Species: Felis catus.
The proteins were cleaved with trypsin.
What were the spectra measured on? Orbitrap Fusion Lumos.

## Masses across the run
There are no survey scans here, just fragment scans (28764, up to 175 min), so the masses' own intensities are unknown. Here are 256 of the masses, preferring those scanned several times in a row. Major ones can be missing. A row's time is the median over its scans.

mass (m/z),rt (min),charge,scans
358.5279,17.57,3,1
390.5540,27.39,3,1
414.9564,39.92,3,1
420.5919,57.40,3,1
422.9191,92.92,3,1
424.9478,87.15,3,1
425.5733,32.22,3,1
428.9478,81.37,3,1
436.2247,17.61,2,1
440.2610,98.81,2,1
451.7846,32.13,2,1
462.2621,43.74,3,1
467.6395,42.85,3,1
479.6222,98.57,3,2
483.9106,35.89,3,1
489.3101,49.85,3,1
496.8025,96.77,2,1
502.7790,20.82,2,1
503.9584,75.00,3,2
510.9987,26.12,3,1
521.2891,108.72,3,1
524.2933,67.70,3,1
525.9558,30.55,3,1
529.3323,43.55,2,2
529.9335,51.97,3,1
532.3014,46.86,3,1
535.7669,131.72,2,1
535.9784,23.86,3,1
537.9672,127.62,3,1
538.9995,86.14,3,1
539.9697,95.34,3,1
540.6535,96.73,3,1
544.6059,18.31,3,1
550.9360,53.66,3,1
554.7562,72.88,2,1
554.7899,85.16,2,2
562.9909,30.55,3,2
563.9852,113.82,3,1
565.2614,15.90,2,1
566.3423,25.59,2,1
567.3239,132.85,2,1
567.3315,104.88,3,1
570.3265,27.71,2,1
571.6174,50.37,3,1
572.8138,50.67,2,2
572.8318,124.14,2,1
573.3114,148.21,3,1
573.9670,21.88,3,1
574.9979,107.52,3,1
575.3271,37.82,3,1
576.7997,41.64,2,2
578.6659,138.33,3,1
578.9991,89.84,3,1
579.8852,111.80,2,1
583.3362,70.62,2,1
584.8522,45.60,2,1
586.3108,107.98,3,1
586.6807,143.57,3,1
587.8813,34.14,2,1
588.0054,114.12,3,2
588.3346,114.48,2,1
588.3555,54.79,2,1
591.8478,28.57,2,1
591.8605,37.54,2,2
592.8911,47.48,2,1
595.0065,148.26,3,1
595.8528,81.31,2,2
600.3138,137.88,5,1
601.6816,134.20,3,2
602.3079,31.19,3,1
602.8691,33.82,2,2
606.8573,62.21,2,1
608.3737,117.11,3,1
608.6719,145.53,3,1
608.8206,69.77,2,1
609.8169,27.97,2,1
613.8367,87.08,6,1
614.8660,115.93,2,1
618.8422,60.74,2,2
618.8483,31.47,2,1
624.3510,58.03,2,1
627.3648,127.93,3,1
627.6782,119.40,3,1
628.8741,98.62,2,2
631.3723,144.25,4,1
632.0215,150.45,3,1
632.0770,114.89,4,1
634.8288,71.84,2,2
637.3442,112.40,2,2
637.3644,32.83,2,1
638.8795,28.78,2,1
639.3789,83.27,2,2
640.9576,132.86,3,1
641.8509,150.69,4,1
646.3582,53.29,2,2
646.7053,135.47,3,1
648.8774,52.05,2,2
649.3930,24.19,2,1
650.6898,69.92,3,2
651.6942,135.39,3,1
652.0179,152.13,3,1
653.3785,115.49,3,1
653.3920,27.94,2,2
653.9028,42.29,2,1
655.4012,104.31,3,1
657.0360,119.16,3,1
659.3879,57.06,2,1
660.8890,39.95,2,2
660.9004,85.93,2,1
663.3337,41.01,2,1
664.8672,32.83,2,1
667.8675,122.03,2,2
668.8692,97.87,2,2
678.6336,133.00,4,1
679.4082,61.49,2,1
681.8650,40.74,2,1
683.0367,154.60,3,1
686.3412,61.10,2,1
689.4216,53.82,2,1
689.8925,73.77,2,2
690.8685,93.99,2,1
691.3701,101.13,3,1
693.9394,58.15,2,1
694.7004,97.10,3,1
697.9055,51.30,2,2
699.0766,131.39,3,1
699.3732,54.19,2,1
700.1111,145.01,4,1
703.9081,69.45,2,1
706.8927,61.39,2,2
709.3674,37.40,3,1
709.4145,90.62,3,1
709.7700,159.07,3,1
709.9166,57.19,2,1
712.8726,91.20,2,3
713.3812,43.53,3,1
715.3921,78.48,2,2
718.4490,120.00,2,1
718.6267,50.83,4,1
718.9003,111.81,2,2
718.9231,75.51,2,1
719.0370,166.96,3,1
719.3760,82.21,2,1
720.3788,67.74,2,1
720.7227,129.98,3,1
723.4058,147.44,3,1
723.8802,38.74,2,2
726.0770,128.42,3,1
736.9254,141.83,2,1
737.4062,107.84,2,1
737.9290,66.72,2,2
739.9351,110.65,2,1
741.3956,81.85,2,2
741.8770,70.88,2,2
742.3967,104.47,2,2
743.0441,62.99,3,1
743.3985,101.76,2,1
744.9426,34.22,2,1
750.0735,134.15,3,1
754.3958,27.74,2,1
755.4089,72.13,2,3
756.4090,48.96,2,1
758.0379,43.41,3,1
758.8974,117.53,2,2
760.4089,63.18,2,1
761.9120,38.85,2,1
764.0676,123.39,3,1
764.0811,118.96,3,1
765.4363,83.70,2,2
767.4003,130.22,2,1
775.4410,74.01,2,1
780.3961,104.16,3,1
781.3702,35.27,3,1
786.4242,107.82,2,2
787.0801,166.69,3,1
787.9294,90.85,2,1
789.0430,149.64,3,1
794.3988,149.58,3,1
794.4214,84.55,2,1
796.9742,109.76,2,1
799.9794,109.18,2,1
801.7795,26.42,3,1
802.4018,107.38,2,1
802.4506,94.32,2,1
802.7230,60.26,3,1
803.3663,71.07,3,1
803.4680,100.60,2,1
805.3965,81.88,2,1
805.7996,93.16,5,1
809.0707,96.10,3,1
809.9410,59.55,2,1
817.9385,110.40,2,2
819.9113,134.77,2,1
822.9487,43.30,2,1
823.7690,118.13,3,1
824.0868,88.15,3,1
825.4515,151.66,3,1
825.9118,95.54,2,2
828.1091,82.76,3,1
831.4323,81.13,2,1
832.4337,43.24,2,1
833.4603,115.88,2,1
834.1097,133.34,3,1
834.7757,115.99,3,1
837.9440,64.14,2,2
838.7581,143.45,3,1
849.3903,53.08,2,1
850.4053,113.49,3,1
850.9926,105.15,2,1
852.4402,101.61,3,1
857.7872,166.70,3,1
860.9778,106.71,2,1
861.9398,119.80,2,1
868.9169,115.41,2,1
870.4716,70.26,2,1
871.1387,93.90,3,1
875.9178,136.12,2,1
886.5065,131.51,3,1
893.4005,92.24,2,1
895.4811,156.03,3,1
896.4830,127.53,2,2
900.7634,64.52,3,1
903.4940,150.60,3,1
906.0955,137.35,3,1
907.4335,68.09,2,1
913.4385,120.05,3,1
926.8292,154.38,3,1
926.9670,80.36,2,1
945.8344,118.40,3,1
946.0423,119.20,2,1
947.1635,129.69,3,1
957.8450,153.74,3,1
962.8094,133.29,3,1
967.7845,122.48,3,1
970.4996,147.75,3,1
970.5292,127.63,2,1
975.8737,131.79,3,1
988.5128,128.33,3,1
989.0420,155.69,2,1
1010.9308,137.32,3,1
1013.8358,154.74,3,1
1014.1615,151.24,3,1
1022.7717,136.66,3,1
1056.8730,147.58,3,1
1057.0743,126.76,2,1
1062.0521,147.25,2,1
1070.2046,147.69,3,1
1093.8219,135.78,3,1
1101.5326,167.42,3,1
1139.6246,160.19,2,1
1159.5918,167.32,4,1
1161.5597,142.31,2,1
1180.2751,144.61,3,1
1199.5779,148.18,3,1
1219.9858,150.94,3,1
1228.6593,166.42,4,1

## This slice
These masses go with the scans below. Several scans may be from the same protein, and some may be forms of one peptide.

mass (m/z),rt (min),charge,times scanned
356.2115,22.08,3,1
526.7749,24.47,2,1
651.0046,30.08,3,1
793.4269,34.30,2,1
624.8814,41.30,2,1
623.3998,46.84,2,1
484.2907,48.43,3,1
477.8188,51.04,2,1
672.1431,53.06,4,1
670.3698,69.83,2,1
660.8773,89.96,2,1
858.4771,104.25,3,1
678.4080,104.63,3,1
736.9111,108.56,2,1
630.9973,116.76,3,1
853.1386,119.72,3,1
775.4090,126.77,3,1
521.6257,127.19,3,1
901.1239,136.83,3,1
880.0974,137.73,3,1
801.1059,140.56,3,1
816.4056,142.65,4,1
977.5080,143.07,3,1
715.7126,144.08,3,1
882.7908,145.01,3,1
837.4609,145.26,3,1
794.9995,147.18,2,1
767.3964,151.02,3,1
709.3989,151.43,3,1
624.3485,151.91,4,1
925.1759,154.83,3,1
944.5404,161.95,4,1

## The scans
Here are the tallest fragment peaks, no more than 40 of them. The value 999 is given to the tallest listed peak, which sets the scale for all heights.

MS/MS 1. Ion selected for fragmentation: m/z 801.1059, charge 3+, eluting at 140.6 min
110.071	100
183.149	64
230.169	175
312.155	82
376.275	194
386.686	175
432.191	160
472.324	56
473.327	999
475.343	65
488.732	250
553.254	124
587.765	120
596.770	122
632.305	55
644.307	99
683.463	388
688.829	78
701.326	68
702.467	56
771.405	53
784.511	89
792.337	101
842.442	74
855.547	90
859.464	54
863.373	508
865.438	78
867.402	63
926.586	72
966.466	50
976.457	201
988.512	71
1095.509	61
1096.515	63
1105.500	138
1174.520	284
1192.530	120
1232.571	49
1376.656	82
Peptide call: [TMT6plex]-GTDEC[Carbamidomethyl]AIESIAVAATPIPK[TMT6plex]
Confidence: 0.99
Could also be: -
Fragment annotation:
- 230.169: tag ion
- 376.275: y1+
- 473.327: y2+
- 632.305: b4+
- 683.463: y4+
- 784.511: y5+
- 792.337: b5+
- 855.547: y6+
- 863.373: b6+
- 926.586: y7+
- 976.457: b7+
- 1105.500: b8+
- 1174.520: b9-H2O+
- 1192.530: b9+
- 1376.656: b11+

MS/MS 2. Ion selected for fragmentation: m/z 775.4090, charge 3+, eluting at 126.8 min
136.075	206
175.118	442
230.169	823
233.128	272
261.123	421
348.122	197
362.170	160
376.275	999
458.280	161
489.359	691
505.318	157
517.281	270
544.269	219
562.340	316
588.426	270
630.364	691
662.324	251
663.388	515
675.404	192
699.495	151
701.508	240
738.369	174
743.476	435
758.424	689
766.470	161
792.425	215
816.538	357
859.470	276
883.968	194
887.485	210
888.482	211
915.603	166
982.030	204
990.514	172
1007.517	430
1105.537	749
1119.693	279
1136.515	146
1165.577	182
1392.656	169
Peptide call: [TMT6plex]-DTAIQTMDLVSQETGEK[TMT6plex]
Confidence: 0.99
Could also be: -
Fragment annotation:
- 230.169: tag ion
- 348.122: TMD internal
- 376.275: y1+
- 505.318: y2+
- 517.281: b3+
- 562.340: y3+
- 630.364: b4+
- 663.388: y4+
- 758.424: b5+
- 792.425: y5+
- 859.470: b6+
- 990.514: b7+
- 1007.517: y7+
- 1105.537: b8+

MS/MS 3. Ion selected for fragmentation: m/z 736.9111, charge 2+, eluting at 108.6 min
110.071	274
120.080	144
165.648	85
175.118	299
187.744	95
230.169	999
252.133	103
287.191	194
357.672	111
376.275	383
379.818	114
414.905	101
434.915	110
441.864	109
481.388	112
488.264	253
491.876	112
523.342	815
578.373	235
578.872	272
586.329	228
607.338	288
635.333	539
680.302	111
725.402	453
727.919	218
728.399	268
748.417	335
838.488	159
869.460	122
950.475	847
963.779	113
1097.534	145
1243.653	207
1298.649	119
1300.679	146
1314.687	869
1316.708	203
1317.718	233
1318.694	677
Peptide call: [TMT6plex]-GNSFISDFK[TMT6plex]
Confidence: 0.99
Could also be: -
Fragment annotation:
- 120.080: imm. F
- 230.169: tag ion
- 287.191: b1+
- 376.275: y1+
- 488.264: b3+
- 523.342: y2+
- 607.338: a4+
- 635.333: b4+
- 725.402: y4+
- 728.399: prec-NH3++
- 748.417: b5+
- 838.488: y5+
- 950.475: b7+
- 1097.534: b8+

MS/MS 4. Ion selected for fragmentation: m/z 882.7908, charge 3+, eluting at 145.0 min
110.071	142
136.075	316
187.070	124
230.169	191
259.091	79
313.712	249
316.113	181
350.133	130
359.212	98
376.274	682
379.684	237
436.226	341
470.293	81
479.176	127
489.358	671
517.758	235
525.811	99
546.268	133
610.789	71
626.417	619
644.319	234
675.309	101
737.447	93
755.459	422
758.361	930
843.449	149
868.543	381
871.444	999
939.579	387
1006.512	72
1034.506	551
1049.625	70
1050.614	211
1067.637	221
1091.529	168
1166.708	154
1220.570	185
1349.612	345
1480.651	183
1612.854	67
Peptide call: [TMT6plex]-EGGGNNLYGEEMVQALEHLK[TMT6plex]
Confidence: 0.99
Could also be: -
Fragment annotation:
- 110.071: imm. H
- 136.075: imm. Y
- 187.070: GE internal
- 230.169: tag ion
- 259.091: EE internal
- 313.712: y3++
- 316.113: GEE internal
- 350.133: YGE internal
- 359.212: b1+
- 376.274: y1+
- 470.293: y6++
- 479.176: YGEE internal
- 489.358: y2+
- 525.811: y7-NH3++
- 626.417: y3+
- 644.319: b5+
- 737.447: y4-H2O+
- 755.459: y4+
- 758.361: b6+
- 843.449: a7+
- 868.543: y5+
- 871.444: b7+
- 939.579: y6+
- 1006.512: a8+
- 1034.506: b8+
- 1049.625: y7-H2O+
- 1050.614: y7-NH3+
- 1067.637: y7+
- 1091.529: b9+
- 1166.708: y8+
- 1220.570: b10+
- 1349.612: b11+
- 1480.651: b12+
- 1612.854: y12+

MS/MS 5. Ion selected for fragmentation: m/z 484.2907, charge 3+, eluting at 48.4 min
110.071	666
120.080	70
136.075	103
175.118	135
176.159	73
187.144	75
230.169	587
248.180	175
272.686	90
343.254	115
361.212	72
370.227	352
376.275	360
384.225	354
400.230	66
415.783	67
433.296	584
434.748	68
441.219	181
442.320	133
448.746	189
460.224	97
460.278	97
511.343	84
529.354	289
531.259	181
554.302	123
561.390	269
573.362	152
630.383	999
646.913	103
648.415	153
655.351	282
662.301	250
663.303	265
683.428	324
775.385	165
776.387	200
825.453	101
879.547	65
Peptide call: [TMT6plex]-IVSPGLTIHER
Confidence: 0.99
Could also be: -
Fragment annotation:
- 110.071: imm. H
- 175.118: y1+
- 230.169: tag ion
- 343.254: b1+
- 441.219: y3+
- 442.320: b2+
- 511.343: b3-H2O+
- 529.354: b3+
- 554.302: y4+
- 655.351: y5+
- 683.428: b5+
- 825.453: y7+
- 879.547: b7-H2O+

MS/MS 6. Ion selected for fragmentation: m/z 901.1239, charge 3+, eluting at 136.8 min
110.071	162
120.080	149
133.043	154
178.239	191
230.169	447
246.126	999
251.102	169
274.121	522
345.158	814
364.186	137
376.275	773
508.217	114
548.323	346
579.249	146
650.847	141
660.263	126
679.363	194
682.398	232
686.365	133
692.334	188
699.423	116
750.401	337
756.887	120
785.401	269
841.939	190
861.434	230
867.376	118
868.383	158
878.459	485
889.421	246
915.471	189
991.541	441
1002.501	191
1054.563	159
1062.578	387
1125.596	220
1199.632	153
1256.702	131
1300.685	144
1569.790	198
Peptide call: C[Carbamidomethyl]LAAEDVIFIGPDTHAIQAMGDK[TMT6plex]
Confidence: 0.99
Could also be: -
Fragment annotation:
- 110.071: imm. H
- 120.080: imm. F
- 133.043: a1+
- 230.169: tag ion
- 246.126: a2+
- 274.121: b2+
- 345.158: b3+
- 376.275: y1+
- 548.323: y3+
- 650.847: y10++
- 660.263: b6+
- 679.363: y4+
- 750.401: y5+
- 756.887: y12++
- 785.401: y13++
- 841.939: y14++
- 861.434: y6-NH3+
- 878.459: y6+
- 915.471: y15++
- 991.541: y7+
- 1062.578: y8+
- 1199.632: y9+
- 1300.685: y10+
- 1569.790: y13+

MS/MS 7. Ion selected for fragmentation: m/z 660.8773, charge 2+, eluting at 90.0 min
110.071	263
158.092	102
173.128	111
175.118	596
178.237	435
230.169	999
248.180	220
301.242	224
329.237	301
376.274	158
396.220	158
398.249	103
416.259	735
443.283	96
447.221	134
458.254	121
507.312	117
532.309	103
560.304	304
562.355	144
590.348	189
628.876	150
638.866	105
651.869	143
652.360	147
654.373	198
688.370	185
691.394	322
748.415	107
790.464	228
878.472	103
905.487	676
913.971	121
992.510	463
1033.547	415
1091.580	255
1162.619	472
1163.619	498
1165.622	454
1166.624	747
Peptide call: unassigned

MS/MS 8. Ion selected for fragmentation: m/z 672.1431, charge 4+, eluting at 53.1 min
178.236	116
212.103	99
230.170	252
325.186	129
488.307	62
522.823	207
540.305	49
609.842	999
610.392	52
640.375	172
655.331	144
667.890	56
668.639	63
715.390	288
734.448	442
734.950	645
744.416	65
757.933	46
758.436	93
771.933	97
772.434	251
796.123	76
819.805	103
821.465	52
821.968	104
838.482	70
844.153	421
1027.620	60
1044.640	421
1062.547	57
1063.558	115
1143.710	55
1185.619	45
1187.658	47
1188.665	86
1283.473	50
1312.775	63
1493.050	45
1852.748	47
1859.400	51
Peptide call: [TMT6plex]-AASGTK[TMT6plex]EDPNLVPSITNK[TMT6plex]R
Confidence: 0.60
Could also be: another sequence or form, 0.40
Fragment annotation:
- 212.103: PN internal
- 230.170: tag ion
- 325.186: PNL internal
- 522.823: y7++
- 609.842: b8++
- 667.890: prec-NH3++++
- 715.390: b10++
- 734.448: y11++
- 734.950: y11++ iso1
- 771.933: b11++
- 821.465: b12++
- 1027.620: y7-NH3+
- 1044.640: y7+
- 1143.710: y8+

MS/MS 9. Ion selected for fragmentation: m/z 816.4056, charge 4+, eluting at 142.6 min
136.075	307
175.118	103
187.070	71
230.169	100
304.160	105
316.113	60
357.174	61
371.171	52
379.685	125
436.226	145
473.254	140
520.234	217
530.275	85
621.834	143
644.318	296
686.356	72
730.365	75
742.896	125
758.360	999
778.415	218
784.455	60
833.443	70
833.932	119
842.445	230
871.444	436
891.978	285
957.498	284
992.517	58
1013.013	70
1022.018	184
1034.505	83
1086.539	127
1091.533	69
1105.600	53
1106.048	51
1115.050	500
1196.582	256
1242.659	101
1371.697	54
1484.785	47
Relative to scan 4, this peptide measures about 616.24 Da heavier. Recurring here: scan 4's b5+, b6+, b7+, b8+ and b9+. Shifted by that mass, divided by the ion's charge: that scan's y1+ to 992.517 (y6+ here), y2+ to 1105.600 (y7+ here), y3+ to 1242.659 (y8+ here), y3++ to 621.834 (y8++ here), y4+ to 1371.697 (y9+ here).
Peptide call: [TMT6plex]-EGGGNNLYGEEMVQALEHLK[TMT6plex]DSEER
Confidence: 0.99
Could also be: -
Fragment annotation:
- 136.075: imm. Y
- 175.118: y1+
- 187.070: GE internal
- 230.169: tag ion
- 304.160: y2+
- 316.113: GEE internal
- 473.254: b3+
- 520.234: y4+
- 530.275: b4+
- 621.834: y8++
- 644.318: b5+
- 686.356: y9++
- 730.365: a6+
- 742.896: y10++
- 758.360: b6+
- 778.415: y11++
- 833.443: y12-H2O++
- 833.932: y12-NH3++
- 842.445: y12++
- 871.444: b7+
- 891.978: y13++
- 957.498: y14++
- 992.517: y6+
- 1013.013: y15-H2O++
- 1022.018: y15++
- 1034.505: b8+
- 1086.539: y16++
- 1091.533: b9+
- 1105.600: y7+
- 1106.048: y17-H2O++
- 1115.050: y17++
- 1196.582: y18++
- 1242.659: y8+
- 1371.697: y9+
- 1484.785: y10+

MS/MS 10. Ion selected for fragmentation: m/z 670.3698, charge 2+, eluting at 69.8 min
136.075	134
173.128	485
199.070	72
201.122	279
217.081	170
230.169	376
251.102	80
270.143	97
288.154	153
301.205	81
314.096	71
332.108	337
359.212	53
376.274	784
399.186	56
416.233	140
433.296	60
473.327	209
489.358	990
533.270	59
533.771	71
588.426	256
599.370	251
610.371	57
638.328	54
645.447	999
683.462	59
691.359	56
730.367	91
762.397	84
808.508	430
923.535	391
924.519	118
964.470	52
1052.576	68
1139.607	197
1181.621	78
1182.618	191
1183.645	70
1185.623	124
Peptide call: SLSEDYGVLK[TMT6plex]
Confidence: 0.99
Could also be: -
Fragment annotation:
- 136.075: imm. Y
- 173.128: a2+
- 199.070: SE-H2O internal
- 201.122: b2+
- 217.081: SE internal
- 230.169: tag ion
- 270.143: b3-H2O+
- 288.154: b3+
- 314.096: SED-H2O internal
- 332.108: SED internal
- 376.274: y1+
- 399.186: b4-H2O+
- 489.358: y2+
- 588.426: y3+
- 645.447: y4+
- 808.508: y5+
- 923.535: y6+
- 1052.576: y7+
- 1139.607: y8+

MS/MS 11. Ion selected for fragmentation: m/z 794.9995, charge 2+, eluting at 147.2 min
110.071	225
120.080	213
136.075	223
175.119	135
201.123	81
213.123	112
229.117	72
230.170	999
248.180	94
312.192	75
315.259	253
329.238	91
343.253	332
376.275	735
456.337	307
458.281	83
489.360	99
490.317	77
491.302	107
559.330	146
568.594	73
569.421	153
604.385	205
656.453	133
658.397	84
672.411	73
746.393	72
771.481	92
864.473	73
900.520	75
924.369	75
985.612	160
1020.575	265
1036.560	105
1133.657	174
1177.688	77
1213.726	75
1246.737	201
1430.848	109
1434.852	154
Peptide call: [TMT6plex]-ILLSTLDLDK[TMT6plex]
Confidence: 0.99
Could also be: -
Fragment annotation:
- 201.123: LS internal
- 229.117: LD internal
- 230.170: tag ion
- 315.259: a1+
- 343.253: b1+
- 376.275: y1+
- 456.337: b2+
- 491.302: y2+
- 569.421: b3+
- 604.385: y3+
- 656.453: b4+
- 985.612: b7+
- 1020.575: y7+
- 1133.657: y8+
- 1213.726: b9+
- 1246.737: y9+

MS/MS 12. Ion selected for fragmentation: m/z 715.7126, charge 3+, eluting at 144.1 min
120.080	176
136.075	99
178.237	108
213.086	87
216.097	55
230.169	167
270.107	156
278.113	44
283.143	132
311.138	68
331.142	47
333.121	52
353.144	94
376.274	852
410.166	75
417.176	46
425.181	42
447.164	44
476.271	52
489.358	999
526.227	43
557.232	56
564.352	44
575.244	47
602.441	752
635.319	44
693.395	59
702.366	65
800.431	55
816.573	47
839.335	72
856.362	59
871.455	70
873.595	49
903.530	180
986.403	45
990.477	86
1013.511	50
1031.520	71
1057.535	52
Peptide call: FYNTC[Carbamidomethyl]AVFGPDGTLLIK[TMT6plex]
Confidence: 0.99
Could also be: -
Fragment annotation:
- 120.080: imm. F
- 136.075: imm. Y
- 213.086: PD internal
- 216.097: NT internal
- 230.169: tag ion
- 270.107: GPD internal
- 278.113: YN internal
- 283.143: a2+
- 311.138: b2+
- 331.142: C[Carbamidomethyl]AV internal
- 333.121: TC[Carbamidomethyl]A internal
- 376.274: y1+
- 417.176: FGPD internal
- 425.181: b3+
- 447.164: NTC[Carbamidomethyl]A internal
- 489.358: y2+
- 526.227: b4+
- 602.441: y3+
- 816.573: y5+
- 839.335: b7-NH3+
- 856.362: b7+
- 873.595: y6+
- 986.403: b8-NH3+

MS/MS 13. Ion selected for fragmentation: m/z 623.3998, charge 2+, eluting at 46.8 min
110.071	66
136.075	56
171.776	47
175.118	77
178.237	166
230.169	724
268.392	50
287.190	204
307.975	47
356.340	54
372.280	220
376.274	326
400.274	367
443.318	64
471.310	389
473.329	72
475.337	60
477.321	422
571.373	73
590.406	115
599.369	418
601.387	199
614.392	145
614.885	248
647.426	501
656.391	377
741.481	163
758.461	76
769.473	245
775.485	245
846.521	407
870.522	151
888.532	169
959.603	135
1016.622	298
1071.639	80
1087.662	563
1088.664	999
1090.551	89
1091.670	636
Peptide call: [TMT6plex]-GLAQGITK[TMT6plex]
Confidence: 0.99
Could also be: -
Fragment annotation:
- 230.169: tag ion
- 287.190: b1+
- 372.280: a2+
- 376.274: y1+
- 400.274: b2+
- 443.318: a3+
- 471.310: b3+
- 477.321: y2+
- 571.373: a4+
- 590.406: y3+
- 599.369: b4+
- 614.392: prec-H2O++
- 614.885: prec-NH3++
- 647.426: y4+
- 656.391: b5+
- 741.481: a6+
- 758.461: y5-NH3+
- 769.473: b6+
- 775.485: y5+
- 846.521: y6+
- 870.522: b7+
- 959.603: y7+

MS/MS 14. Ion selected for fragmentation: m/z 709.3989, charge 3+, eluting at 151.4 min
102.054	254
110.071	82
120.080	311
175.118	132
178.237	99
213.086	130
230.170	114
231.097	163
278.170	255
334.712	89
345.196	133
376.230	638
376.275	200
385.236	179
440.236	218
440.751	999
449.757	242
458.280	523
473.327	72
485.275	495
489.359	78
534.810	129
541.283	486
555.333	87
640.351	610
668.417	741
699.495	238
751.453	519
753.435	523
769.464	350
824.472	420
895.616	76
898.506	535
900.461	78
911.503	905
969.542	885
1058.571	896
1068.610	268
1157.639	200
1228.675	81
Peptide call: [TMT6plex]-DLPITEAVFSALVTGHAR
Confidence: 0.99
Could also be: -
Fragment annotation:
- 102.054: imm. E
- 110.071: imm. H
- 120.080: imm. F
- 175.118: y1+
- 213.086: TE-H2O internal
- 230.170: tag ion
- 231.097: TE internal
- 345.196: b1+
- 440.236: y4+
- 458.280: b2+
- 541.283: y5+
- 555.333: b3+
- 640.351: y6+
- 668.417: b4+
- 751.453: b5-H2O+
- 753.435: y7+
- 769.464: b5+
- 824.472: y8+
- 898.506: b6+
- 911.503: y9+
- 969.542: b7+
- 1058.571: y10+
- 1068.610: b8+
- 1157.639: y11+
- 1228.675: y12+

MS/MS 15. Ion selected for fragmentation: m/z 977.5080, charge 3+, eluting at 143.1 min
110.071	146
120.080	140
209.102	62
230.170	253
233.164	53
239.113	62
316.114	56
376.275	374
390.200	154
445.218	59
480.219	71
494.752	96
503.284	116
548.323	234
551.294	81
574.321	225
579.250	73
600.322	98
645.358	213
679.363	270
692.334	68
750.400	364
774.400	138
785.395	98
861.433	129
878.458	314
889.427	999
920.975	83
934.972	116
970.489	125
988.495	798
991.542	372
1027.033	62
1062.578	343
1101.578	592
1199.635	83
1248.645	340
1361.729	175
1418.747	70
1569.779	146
Relative to scan 6, this peptide measures about 229.15 Da heavier. Shared peaks include that scan's y4+, y5+, y6+, y7+, y8+, y9+, y13+ and y13++. Shifted by that mass: that scan's b2+ to 503.284, b3+ to 574.321, b6+ to 889.427.
Peptide call: [TMT6plex]-C[Carbamidomethyl]LAAEDVIFIGPDTHAIQAMGDK[TMT6plex]
Confidence: 0.99
Could also be: -
Fragment annotation:
- 110.071: imm. H
- 120.080: imm. F
- 209.102: HA internal
- 230.170: tag ion
- 239.113: TH internal
- 316.114: AED internal
- 376.275: y1+
- 390.200: b1+
- 503.284: b2+
- 548.323: y3+
- 574.321: b3+
- 600.322: y9++
- 645.358: b4+
- 679.363: y4+
- 750.400: y5+
- 774.400: b5+
- 785.395: y13++
- 861.433: y6-NH3+
- 878.458: y6+
- 889.427: b6+
- 934.972: b15++
- 970.489: b16++
- 988.495: b7+
- 991.542: y7+
- 1027.033: b17++
- 1062.578: y8+
- 1101.578: b8+
- 1199.635: y9+
- 1248.645: b9+
- 1361.729: b10+
- 1418.747: b11+
- 1569.779: y13+

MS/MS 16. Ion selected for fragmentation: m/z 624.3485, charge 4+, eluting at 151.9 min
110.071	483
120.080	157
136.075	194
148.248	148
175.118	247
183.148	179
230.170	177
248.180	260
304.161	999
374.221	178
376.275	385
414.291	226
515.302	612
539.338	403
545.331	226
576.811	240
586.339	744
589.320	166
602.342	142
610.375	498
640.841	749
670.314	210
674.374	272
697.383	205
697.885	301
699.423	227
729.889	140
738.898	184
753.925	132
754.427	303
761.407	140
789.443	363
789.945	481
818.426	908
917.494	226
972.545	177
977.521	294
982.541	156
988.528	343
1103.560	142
Peptide call: [TMT6plex]-AIMESGVAILPLLMRPPGDER
Confidence: 0.99
Could also be: -
Fragment annotation:
- 175.118: y1+
- 230.170: tag ion
- 304.161: y2+
- 414.291: b2+
- 545.331: b3+
- 640.841: y11++
- 670.314: y6+
- 674.374: b4+
- 697.383: y12++
- 697.885: y12++ iso1
- 753.925: y13++
- 761.407: b5+
- 789.443: y14++
- 789.945: y14++ iso1
- 818.426: b6+
- 917.494: b7+
- 988.528: b8+

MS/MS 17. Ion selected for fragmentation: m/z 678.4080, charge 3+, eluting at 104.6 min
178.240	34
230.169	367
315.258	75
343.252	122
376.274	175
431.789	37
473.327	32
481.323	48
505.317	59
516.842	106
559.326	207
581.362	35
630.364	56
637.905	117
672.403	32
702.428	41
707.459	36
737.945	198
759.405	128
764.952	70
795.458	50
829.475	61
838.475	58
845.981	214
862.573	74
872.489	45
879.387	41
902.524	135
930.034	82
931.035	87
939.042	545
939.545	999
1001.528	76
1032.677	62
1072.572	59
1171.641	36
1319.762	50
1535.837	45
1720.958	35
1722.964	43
Peptide call: [TMT6plex]-ITDAELEAVK[TMT6plex]EK[TMT6plex]
Confidence: 0.99
Could also be: -
Fragment annotation:
- 230.169: tag ion
- 315.258: a1+
- 343.252: b1+
- 376.274: y1+
- 431.789: y3++
- 481.323: y4++
- 505.317: y2+
- 516.842: y5++
- 559.326: b3+
- 581.362: y6++
- 630.364: b4+
- 637.905: y7++
- 672.403: prec-H2O+++
- 702.428: y8++
- 737.945: y9++
- 759.405: b5+
- 764.952: b10++
- 795.458: y10++
- 829.475: b11++
- 845.981: y11++
- 862.573: y3+
- 872.489: b6+
- 1001.528: b7+
- 1032.677: y5+
- 1072.572: b8+
- 1171.641: b9+

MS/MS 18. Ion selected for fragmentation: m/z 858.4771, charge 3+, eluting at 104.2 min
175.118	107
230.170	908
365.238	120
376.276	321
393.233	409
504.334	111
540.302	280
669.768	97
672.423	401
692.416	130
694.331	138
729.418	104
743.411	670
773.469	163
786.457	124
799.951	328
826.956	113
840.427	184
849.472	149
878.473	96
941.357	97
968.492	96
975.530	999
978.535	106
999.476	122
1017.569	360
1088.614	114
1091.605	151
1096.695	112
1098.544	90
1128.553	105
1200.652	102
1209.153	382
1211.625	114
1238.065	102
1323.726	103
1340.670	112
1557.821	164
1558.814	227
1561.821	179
Peptide call: [TMT6plex]-YFPQYAEK[TMT6plex]IPGESTQK[TMT6plex]
Confidence: 0.99
Could also be: -
Fragment annotation:
- 230.170: tag ion
- 365.238: a1+
- 376.276: y1+
- 393.233: b1+
- 504.334: y2+
- 540.302: b2+
- 692.416: y4+
- 743.411: b8++
- 799.951: b9++
- 878.473: y6+
- 975.530: y7+
- 1017.569: y14++
- 1088.614: y8+
- 1128.553: b7+

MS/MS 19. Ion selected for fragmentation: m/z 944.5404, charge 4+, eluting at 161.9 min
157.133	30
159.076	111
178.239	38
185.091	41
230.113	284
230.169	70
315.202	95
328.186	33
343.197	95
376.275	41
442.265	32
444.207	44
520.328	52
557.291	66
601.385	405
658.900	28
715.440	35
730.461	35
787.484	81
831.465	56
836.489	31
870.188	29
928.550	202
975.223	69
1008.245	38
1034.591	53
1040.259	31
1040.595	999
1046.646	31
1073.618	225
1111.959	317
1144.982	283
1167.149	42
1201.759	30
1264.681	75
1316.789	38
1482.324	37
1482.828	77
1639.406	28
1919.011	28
Peptide call: TGAIVDVPVGEELLGRVVDALGNAIDGK[TMT6plex]GPIGSK[TMT6plex]
Confidence: 0.99
Could also be: -
Fragment annotation:
- 159.076: b2+
- 230.113: b3+
- 230.169: tag ion
- 315.202: a4+
- 328.186: IVD internal
- 343.197: b4+
- 376.275: y1+
- 442.265: b5+
- 520.328: y3+
- 557.291: b6+
- 601.385: y8++
- 658.900: y9++
- 715.440: y10++
- 730.461: y5+
- 787.484: y6+
- 836.489: y13++
- 870.188: y22+++
- 928.550: y15++
- 975.223: y25+++
- 1008.245: y26+++
- 1040.595: y27+++
- 1073.618: y28+++
- 1111.959: y29+++
- 1144.982: y30+++
- 1201.759: y8+
- 1316.789: y9+

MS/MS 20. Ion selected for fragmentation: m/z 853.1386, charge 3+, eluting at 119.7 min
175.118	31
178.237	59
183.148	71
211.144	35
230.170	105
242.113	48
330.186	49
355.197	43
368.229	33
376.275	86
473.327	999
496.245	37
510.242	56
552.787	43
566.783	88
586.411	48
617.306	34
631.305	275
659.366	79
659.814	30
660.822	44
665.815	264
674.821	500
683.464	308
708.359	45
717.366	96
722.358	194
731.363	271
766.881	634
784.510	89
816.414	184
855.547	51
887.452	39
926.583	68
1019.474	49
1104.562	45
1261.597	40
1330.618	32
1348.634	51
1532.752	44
Against scan 1, the neutral mass is about 156.10 Da heavier. Recurring here: that scan's y1+, y2+, y4+, y5+, y6+ and y7+. Shifted by that mass: that scan's b6+ to 1019.474 (b7+ here), b8+ to 1261.597 (b9+ here), b9+ to 1348.634 (b10+ here), b11+ to 1532.752 (b12+ here).
Peptide call: [TMT6plex]-RGTDEC[Carbamidomethyl]AIESIAVAATPIPK[TMT6plex]
Confidence: 0.99
Could also be: -
Fragment annotation:
- 183.148: PI-CO internal
- 211.144: PI internal
- 230.170: tag ion
- 330.186: b4++
- 376.275: y1+
- 473.327: y2+
- 510.242: b7++
- 566.783: b8++
- 586.411: y3+
- 631.305: b9++
- 659.366: b4+
- 665.815: b10-H2O++
- 674.821: b10++
- 683.464: y4+
- 722.358: b11-H2O++
- 731.363: b11++
- 766.881: b12++
- 784.510: y5+
- 816.414: b13++
- 855.547: y6+
- 887.452: b15++
- 926.583: y7+
- 1019.474: b7+
- 1261.597: b9+
- 1330.618: b10-H2O+
- 1348.634: b10+
- 1532.752: b12+

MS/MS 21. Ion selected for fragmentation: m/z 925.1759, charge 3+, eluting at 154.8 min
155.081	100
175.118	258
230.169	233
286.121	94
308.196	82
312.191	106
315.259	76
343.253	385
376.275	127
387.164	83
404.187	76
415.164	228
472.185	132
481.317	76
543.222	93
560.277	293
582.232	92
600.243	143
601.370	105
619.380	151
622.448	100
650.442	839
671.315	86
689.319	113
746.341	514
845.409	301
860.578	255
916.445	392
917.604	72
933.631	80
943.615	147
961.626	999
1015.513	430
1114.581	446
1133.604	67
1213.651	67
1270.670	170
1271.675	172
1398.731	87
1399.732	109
Peptide call: [TMT6plex]-LPPLPLTPGMEGAGVVVAVGEGVNDR
Confidence: 0.99
Could also be: -
Fragment annotation:
- 155.081: PG internal
- 175.118: y1+
- 230.169: tag ion
- 286.121: PGM internal
- 308.196: PPL internal
- 312.191: PLT internal
- 315.259: a1+
- 343.253: b1+
- 387.164: y3-NH3+
- 404.187: y3+
- 415.164: PGME internal
- 472.185: PGMEG internal
- 543.222: PGMEGA internal
- 560.277: y5+
- 619.380: PPLPLT internal
- 622.448: a4+
- 650.442: b4+
- 671.315: y6-H2O+
- 689.319: y6+
- 746.341: y7+
- 845.409: y8+
- 860.578: b6+
- 916.445: y9+
- 933.631: a7+
- 943.615: b7-H2O+
- 961.626: b7+
- 1015.513: y10+
- 1114.581: y11+
- 1213.651: y12+
- 1270.670: y13+
- 1271.675: y13+ iso1
- 1398.731: y15+
- 1399.732: y15+ iso1

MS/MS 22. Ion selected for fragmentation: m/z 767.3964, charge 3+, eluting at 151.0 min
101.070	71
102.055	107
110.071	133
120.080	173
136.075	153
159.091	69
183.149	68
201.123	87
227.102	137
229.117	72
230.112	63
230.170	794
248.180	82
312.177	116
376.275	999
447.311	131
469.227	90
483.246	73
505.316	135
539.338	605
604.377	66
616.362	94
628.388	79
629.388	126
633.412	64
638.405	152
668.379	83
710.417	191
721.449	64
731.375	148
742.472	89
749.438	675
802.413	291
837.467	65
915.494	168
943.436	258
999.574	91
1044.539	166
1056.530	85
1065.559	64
Peptide call: [TMT6plex]-DDLSAALEVTIDC[Carbamidomethyl]YEK[TMT6plex]
Confidence: 0.99
Could also be: -
Fragment annotation:
- 102.055: imm. E
- 136.075: imm. Y
- 230.112: SAA internal
- 230.170: tag ion
- 376.275: y1+
- 505.316: y2+
- 668.379: y3+
- 731.375: b5+
- 802.413: b6+
- 915.494: b7+
- 943.436: y5+
- 1044.539: b8+
- 1056.530: y6+

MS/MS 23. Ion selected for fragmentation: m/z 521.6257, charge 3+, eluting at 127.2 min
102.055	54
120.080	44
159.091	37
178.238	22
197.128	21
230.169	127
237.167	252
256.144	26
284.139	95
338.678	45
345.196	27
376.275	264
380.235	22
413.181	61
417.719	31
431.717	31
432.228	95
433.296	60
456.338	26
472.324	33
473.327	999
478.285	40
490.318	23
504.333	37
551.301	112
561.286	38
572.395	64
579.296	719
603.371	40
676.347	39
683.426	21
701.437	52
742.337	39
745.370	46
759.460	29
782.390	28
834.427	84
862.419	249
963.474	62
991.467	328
Peptide call: [TMT6plex]-DSFPWEVPK[TMT6plex]
Confidence: 0.99
Could also be: -
Fragment annotation:
- 102.055: imm. E
- 120.080: imm. F
- 159.091: imm. W
- 197.128: VP internal
- 230.169: tag ion
- 237.167: y2++
- 256.144: PW-CO internal
- 284.139: PW internal
- 345.196: b1+
- 376.275: y1+
- 413.181: PWE internal
- 432.228: b2+
- 473.327: y2+
- 551.301: a3+
- 561.286: b3-H2O+
- 572.395: y3+
- 579.296: b3+
- 676.347: b4+
- 683.426: y4-H2O+
- 701.437: y4+
- 834.427: a5+
- 862.419: b5+
- 963.474: a6+
- 991.467: b6+

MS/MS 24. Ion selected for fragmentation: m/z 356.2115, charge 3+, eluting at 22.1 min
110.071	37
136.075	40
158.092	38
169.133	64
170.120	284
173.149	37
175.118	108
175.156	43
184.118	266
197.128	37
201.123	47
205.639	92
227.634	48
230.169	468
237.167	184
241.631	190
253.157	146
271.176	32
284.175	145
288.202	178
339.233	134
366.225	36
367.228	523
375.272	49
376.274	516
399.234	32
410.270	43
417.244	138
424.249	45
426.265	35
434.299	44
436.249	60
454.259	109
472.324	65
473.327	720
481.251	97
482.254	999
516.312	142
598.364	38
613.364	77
Peptide call: [TMT6plex]-HSPVEIR
Confidence: 0.99
Could also be: -
Fragment annotation:
- 110.071: imm. H
- 158.092: y1-NH3+
- 175.118: y1+
- 184.118: b1++
- 227.634: b2++
- 230.169: tag ion
- 271.176: y2-NH3+
- 288.202: y2+
- 339.233: a1+
- 367.228: b1+
- 399.234: y3-H2O+
- 417.244: y3+
- 426.265: a2+
- 436.249: b2-H2O+
- 454.259: b2+
- 516.312: y4+
- 613.364: y5+

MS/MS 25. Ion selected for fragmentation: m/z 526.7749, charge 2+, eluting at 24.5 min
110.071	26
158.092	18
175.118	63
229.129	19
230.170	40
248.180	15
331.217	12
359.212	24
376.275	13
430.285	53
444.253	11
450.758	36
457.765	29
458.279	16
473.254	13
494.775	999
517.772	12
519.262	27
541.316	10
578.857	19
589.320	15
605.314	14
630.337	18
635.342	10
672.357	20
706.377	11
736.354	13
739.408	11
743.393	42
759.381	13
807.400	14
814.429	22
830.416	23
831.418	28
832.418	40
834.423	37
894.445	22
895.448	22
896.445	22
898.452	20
Peptide call: [TMT6plex]-EVM[Oxidation]MAAR
Confidence: 0.45
Could also be: [TMT6plex]-EVMM[Oxidation]AAR, 0.45
Fragment annotation for the leading candidate:
- 158.092: y1-NH3+
- 175.118: y1+
- 229.129: y2-NH3+
- 230.170: tag ion
- 331.217: a1+
- 359.212: b1+
- 430.285: a2+
- 458.279: b2+
- 494.775: prec-CH4SO++
- 517.772: prec-H2O++
- 541.316: b3-CH4SO+
- 605.314: b3+
- 630.337: y6-CH4SO+
- 672.357: b4-CH4SO+
- 736.354: b4+
- 743.393: b5-CH4SO+
- 814.429: b6-CH4SO+

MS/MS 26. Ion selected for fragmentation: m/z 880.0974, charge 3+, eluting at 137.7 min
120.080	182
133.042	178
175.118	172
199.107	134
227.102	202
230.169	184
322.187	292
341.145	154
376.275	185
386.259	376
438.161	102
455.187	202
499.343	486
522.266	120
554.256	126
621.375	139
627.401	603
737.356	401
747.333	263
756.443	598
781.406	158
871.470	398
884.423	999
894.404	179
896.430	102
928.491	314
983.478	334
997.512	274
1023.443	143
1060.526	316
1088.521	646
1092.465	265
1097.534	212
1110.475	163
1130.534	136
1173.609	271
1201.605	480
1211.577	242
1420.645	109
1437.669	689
Peptide call: [TMT6plex]-GVLQEN[Deamidated]GC[Carbamidomethyl]LPENNVFSQAEFR
Confidence: 0.99
Could also be: -
Fragment annotation:
- 120.080: imm. F
- 133.042: imm. C(cam)
- 175.118: y1+
- 199.107: PE-CO internal
- 227.102: PE internal
- 230.169: tag ion
- 322.187: y2+
- 341.145: PEN internal
- 386.259: b2+
- 455.187: PENN internal
- 499.343: b3+
- 522.266: y4+
- 554.256: PENNV internal
- 627.401: b4+
- 737.356: y6+
- 756.443: b5+
- 871.470: b6+
- 884.423: y7+
- 928.491: b7+
- 1060.526: a8+
- 1088.521: b8+
- 1097.534: y9+
- 1173.609: a9+
- 1201.605: b9+
- 1211.577: y10+
- 1420.645: y12-NH3+
- 1437.669: y12+

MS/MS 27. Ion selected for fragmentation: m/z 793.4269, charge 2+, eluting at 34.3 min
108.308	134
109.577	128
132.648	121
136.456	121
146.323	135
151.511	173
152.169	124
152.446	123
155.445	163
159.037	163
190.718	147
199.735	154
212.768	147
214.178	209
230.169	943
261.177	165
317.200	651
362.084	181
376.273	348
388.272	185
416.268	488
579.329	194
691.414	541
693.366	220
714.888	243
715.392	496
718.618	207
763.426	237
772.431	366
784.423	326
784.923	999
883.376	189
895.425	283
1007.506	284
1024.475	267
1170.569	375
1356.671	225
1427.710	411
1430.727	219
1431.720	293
Peptide call: [TMT6plex]-SVYNSDESVK[TMT6plex]
Confidence: 0.99
Could also be: -
Fragment annotation:
- 230.169: tag ion
- 317.200: b1+
- 376.273: y1+
- 388.272: a2+
- 416.268: b2+
- 579.329: b3+
- 691.414: y4+
- 693.366: b4+
- 784.423: prec-H2O++
- 784.923: prec-NH3++
- 895.425: b6+
- 1007.506: y7+
- 1024.475: b7+
- 1170.569: y8+

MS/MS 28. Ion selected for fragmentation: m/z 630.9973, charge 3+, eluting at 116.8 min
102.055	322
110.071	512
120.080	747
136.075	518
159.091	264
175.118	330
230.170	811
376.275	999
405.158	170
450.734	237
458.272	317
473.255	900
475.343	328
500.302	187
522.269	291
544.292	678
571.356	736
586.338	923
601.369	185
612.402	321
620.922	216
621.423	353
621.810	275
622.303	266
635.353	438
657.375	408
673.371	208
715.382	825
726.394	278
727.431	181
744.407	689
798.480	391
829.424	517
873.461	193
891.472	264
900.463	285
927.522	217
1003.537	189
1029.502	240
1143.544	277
Peptide call: [TMT6plex]-AGDIENAENILTVM[Oxidation]R
Confidence: 0.99
Could also be: -
Fragment annotation:
- 102.055: imm. E
- 175.118: y1+
- 230.170: tag ion
- 458.272: y4-CH4SO+
- 473.255: b3+
- 522.269: y4+
- 571.356: y5-CH4SO+
- 586.338: b4+
- 635.353: y5+
- 715.382: b5+
- 798.480: y7-CH4SO+
- 829.424: b6+
- 900.463: b7+
- 927.522: y8-CH4SO+
- 1029.502: b8+
- 1143.544: b9+

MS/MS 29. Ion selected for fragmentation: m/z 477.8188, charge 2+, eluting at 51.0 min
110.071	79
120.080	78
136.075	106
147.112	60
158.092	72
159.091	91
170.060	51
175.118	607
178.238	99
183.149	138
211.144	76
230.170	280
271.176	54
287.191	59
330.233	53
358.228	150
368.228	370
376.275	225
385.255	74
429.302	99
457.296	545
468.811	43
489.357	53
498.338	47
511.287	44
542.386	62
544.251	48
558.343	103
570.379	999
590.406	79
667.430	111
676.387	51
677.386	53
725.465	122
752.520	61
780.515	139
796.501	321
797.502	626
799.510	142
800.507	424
Peptide call: [TMT6plex]-GAVLPIR
Confidence: 0.85
Could also be: another sequence or form, 0.15
Fragment annotation:
- 158.092: y1-NH3+
- 175.118: y1+
- 183.149: LP-CO internal
- 211.144: LP internal
- 230.170: tag ion
- 271.176: y2-NH3+
- 287.191: b1+
- 330.233: a2+
- 358.228: b2+
- 368.228: y3-NH3+
- 385.255: y3+
- 429.302: a3+
- 457.296: b3+
- 468.811: prec-H2O++
- 498.338: y4+
- 542.386: a4+
- 570.379: b4+
- 667.430: b5+
- 752.520: a6+
- 780.515: b6+

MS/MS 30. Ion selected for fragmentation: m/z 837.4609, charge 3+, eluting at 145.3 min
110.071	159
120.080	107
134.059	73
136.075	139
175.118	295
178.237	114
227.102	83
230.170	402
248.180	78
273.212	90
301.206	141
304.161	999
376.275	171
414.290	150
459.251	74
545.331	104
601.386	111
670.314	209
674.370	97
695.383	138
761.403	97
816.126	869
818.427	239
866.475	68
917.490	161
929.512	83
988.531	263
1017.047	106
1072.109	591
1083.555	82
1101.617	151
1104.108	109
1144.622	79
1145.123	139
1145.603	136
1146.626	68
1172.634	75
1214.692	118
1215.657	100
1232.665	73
Against scan 16, this peptide measures about 16.00 Da heavier. The peaks in common include that scan's b4+, b5+, b6+, b7+, b8+, y1+, y2+ and y6+.
Peptide call: [TMT6plex]-AIMESGVAILPLLM[Oxidation]RPPGDER
Confidence: 0.99
Could also be: -
Fragment annotation:
- 175.118: y1+
- 230.170: tag ion
- 273.212: a1+
- 301.206: b1+
- 304.161: y2+
- 414.290: b2+
- 545.331: b3+
- 670.314: y6+
- 674.370: b4+
- 761.403: b5+
- 816.126: prec-CH4SO+++
- 818.427: b6+
- 866.475: y16-H2O++
- 917.490: b7+
- 988.531: b8+
- 1101.617: b9+
- 1104.108: b19++
- 1214.692: b10+
- 1232.665: y11-CH4SO+

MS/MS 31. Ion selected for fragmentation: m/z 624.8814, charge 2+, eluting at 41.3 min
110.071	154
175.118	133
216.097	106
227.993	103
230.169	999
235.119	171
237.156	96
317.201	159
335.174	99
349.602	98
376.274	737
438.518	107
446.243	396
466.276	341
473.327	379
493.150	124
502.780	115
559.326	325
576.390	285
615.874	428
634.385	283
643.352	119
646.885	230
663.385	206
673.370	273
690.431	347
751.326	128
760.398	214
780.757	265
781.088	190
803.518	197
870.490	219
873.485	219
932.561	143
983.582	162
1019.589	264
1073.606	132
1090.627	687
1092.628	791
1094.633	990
Peptide call: [TMT6plex]-SEINSLK[TMT6plex]
Confidence: 0.99
Could also be: -
Fragment annotation:
- 230.169: tag ion
- 317.201: b1+
- 376.274: y1+
- 446.243: b2+
- 559.326: b3+
- 576.390: y3+
- 615.874: prec-H2O++
- 673.370: b4+
- 690.431: y4+
- 760.398: b5+
- 803.518: y5+
- 873.485: b6+
- 932.561: y6+

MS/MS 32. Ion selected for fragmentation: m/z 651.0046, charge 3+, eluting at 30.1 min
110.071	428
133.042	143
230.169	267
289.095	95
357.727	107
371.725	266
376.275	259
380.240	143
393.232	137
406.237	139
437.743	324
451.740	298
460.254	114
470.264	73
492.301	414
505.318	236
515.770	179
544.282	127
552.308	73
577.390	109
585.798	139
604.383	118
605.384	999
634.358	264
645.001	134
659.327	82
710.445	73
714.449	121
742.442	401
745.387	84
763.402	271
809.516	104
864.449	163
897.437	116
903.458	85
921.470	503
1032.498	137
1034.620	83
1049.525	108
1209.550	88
Peptide call: [TMT6plex]-YVLHC[Carbamidomethyl]QGTEEEK[TMT6plex]
Confidence: 0.99
Could also be: -
Fragment annotation:
- 110.071: imm. H
- 133.042: imm. C(cam)
- 230.169: tag ion
- 289.095: C[Carbamidomethyl]Q internal
- 371.725: b4++
- 376.275: y1+
- 393.232: b1+
- 451.740: b5++
- 492.301: b2+
- 505.318: y2+
- 515.770: b6++
- 544.282: b7++
- 577.390: a3+
- 585.798: b8-H2O++
- 605.384: b3+
- 634.358: y3+
- 645.001: prec-H2O+++
- 659.327: b9++
- 714.449: a4+
- 742.442: b4+
- 745.387: y4-H2O+
- 763.402: y4+
- 864.449: y5+
- 903.458: y6-H2O+
- 921.470: y6+
- 1032.498: y7-NH3+
- 1049.525: y7+
- 1209.550: y8+

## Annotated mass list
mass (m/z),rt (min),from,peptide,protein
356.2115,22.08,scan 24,[TMT6plex]-HSPVEIR,CES5A
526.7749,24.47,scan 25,[TMT6plex]-EVM[Oxidation]MAAR (site uncertain),COX5B
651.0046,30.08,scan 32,[TMT6plex]-YVLHC[Carbamidomethyl]QGTEEEK[TMT6plex],ETF1
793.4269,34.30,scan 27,[TMT6plex]-SVYNSDESVK[TMT6plex],Anaphylatoxin-like domain-containing protein (A0ABI7X0R5)
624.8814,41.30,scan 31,[TMT6plex]-SEINSLK[TMT6plex],ITGA6
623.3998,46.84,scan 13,[TMT6plex]-GLAQGITK[TMT6plex],GSS
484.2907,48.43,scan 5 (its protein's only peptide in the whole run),[TMT6plex]-IVSPGLTIHER,SYTL2 (rests on one peptide)
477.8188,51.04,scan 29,[TMT6plex]-GAVLPIR,MAT2A
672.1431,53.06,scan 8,[TMT6plex]-AASGTK[TMT6plex]EDPNLVPSITNK[TMT6plex]R (uncertain),"COX5B, if the peptide is right"
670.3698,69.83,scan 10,SLSEDYGVLK[TMT6plex],PRDX2
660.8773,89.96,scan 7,unknown,-
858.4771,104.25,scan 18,[TMT6plex]-YFPQYAEK[TMT6plex]IPGESTQK[TMT6plex],NIT2
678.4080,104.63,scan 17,[TMT6plex]-ITDAELEAVK[TMT6plex]EK[TMT6plex],SLC12A1
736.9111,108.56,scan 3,[TMT6plex]-GNSFISDFK[TMT6plex],UGT3A2
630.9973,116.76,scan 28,[TMT6plex]-AGDIENAENILTVM[Oxidation]R,LRPPRC
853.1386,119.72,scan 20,[TMT6plex]-RGTDEC[Carbamidomethyl]AIESIAVAATPIPK[TMT6plex],CTSC
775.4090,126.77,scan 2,[TMT6plex]-DTAIQTMDLVSQETGEK[TMT6plex],SLK
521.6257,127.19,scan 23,[TMT6plex]-DSFPWEVPK[TMT6plex],MAT2A
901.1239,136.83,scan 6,C[Carbamidomethyl]LAAEDVIFIGPDTHAIQAMGDK[TMT6plex],PCCA
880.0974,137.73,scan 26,[TMT6plex]-GVLQEN[Deamidated]GC[Carbamidomethyl]LPENNVFSQAEFR,LRPPRC
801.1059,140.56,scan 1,[TMT6plex]-GTDEC[Carbamidomethyl]AIESIAVAATPIPK[TMT6plex],CTSC
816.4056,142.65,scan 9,[TMT6plex]-EGGGNNLYGEEMVQALEHLK[TMT6plex]DSEER,GSS
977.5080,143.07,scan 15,[TMT6plex]-C[Carbamidomethyl]LAAEDVIFIGPDTHAIQAMGDK[TMT6plex],PCCA
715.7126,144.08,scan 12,FYNTC[Carbamidomethyl]AVFGPDGTLLIK[TMT6plex],NIT2
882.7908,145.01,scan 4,[TMT6plex]-EGGGNNLYGEEMVQALEHLK[TMT6plex],GSS
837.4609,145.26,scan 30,[TMT6plex]-AIMESGVAILPLLM[Oxidation]RPPGDER,CES5A
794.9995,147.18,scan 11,[TMT6plex]-ILLSTLDLDK[TMT6plex],COQ4
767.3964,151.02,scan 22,[TMT6plex]-DDLSAALEVTIDC[Carbamidomethyl]YEK[TMT6plex],LRPPRC
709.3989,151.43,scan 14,[TMT6plex]-DLPITEAVFSALVTGHAR,LRPPRC
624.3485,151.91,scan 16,[TMT6plex]-AIMESGVAILPLLMRPPGDER,CES5A
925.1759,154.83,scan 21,[TMT6plex]-LPPLPLTPGMEGAGVVVAVGEGVNDR,VAT1
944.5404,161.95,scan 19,TGAIVDVPVGEELLGRVVDALGNAIDGK[TMT6plex]GPIGSK[TMT6plex],ATP5F1A

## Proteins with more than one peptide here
- Scans 1 and 20: 2 peptides of Dipeptidyl peptidase 1 (CTSC, A0ABI7Y3X7). These scans cover residues 443-462 of its 463 residues.
- Scans 4, 9 and 13: 3 peptides of Glutathione synthetase (GSS, A0ABI8A7W8). These scans cover residues 187-194 and 368-392 of its 506 residues.
- Scans 12 and 18: 2 peptides of Omega-amidase NIT2 (NIT2, A0ABI7X8I0). These scans cover residues 51-66 and 91-107 of its 274 residues.
- Scans 14, 22, 26 and 28: 4 peptides of PROP1-like PPR domain-containing protein (LRPPRC, A0ABI7XU63). These scans cover residues 227-259, 493-513 and 846-861 of its 1404 residues.
- Scans 16, 24 and 30: 2 peptides of Carboxylesterase 5A (CES5A, Q8I034). These scans cover residues 248-268 and 394-400 of its 545 residues.
- Scans 23 and 29: 2 peptides of S-adenosylmethionine synthase (MAT2A, A0ABI7W138). These scans cover residues 193-199 and 383-391 of its 395 residues.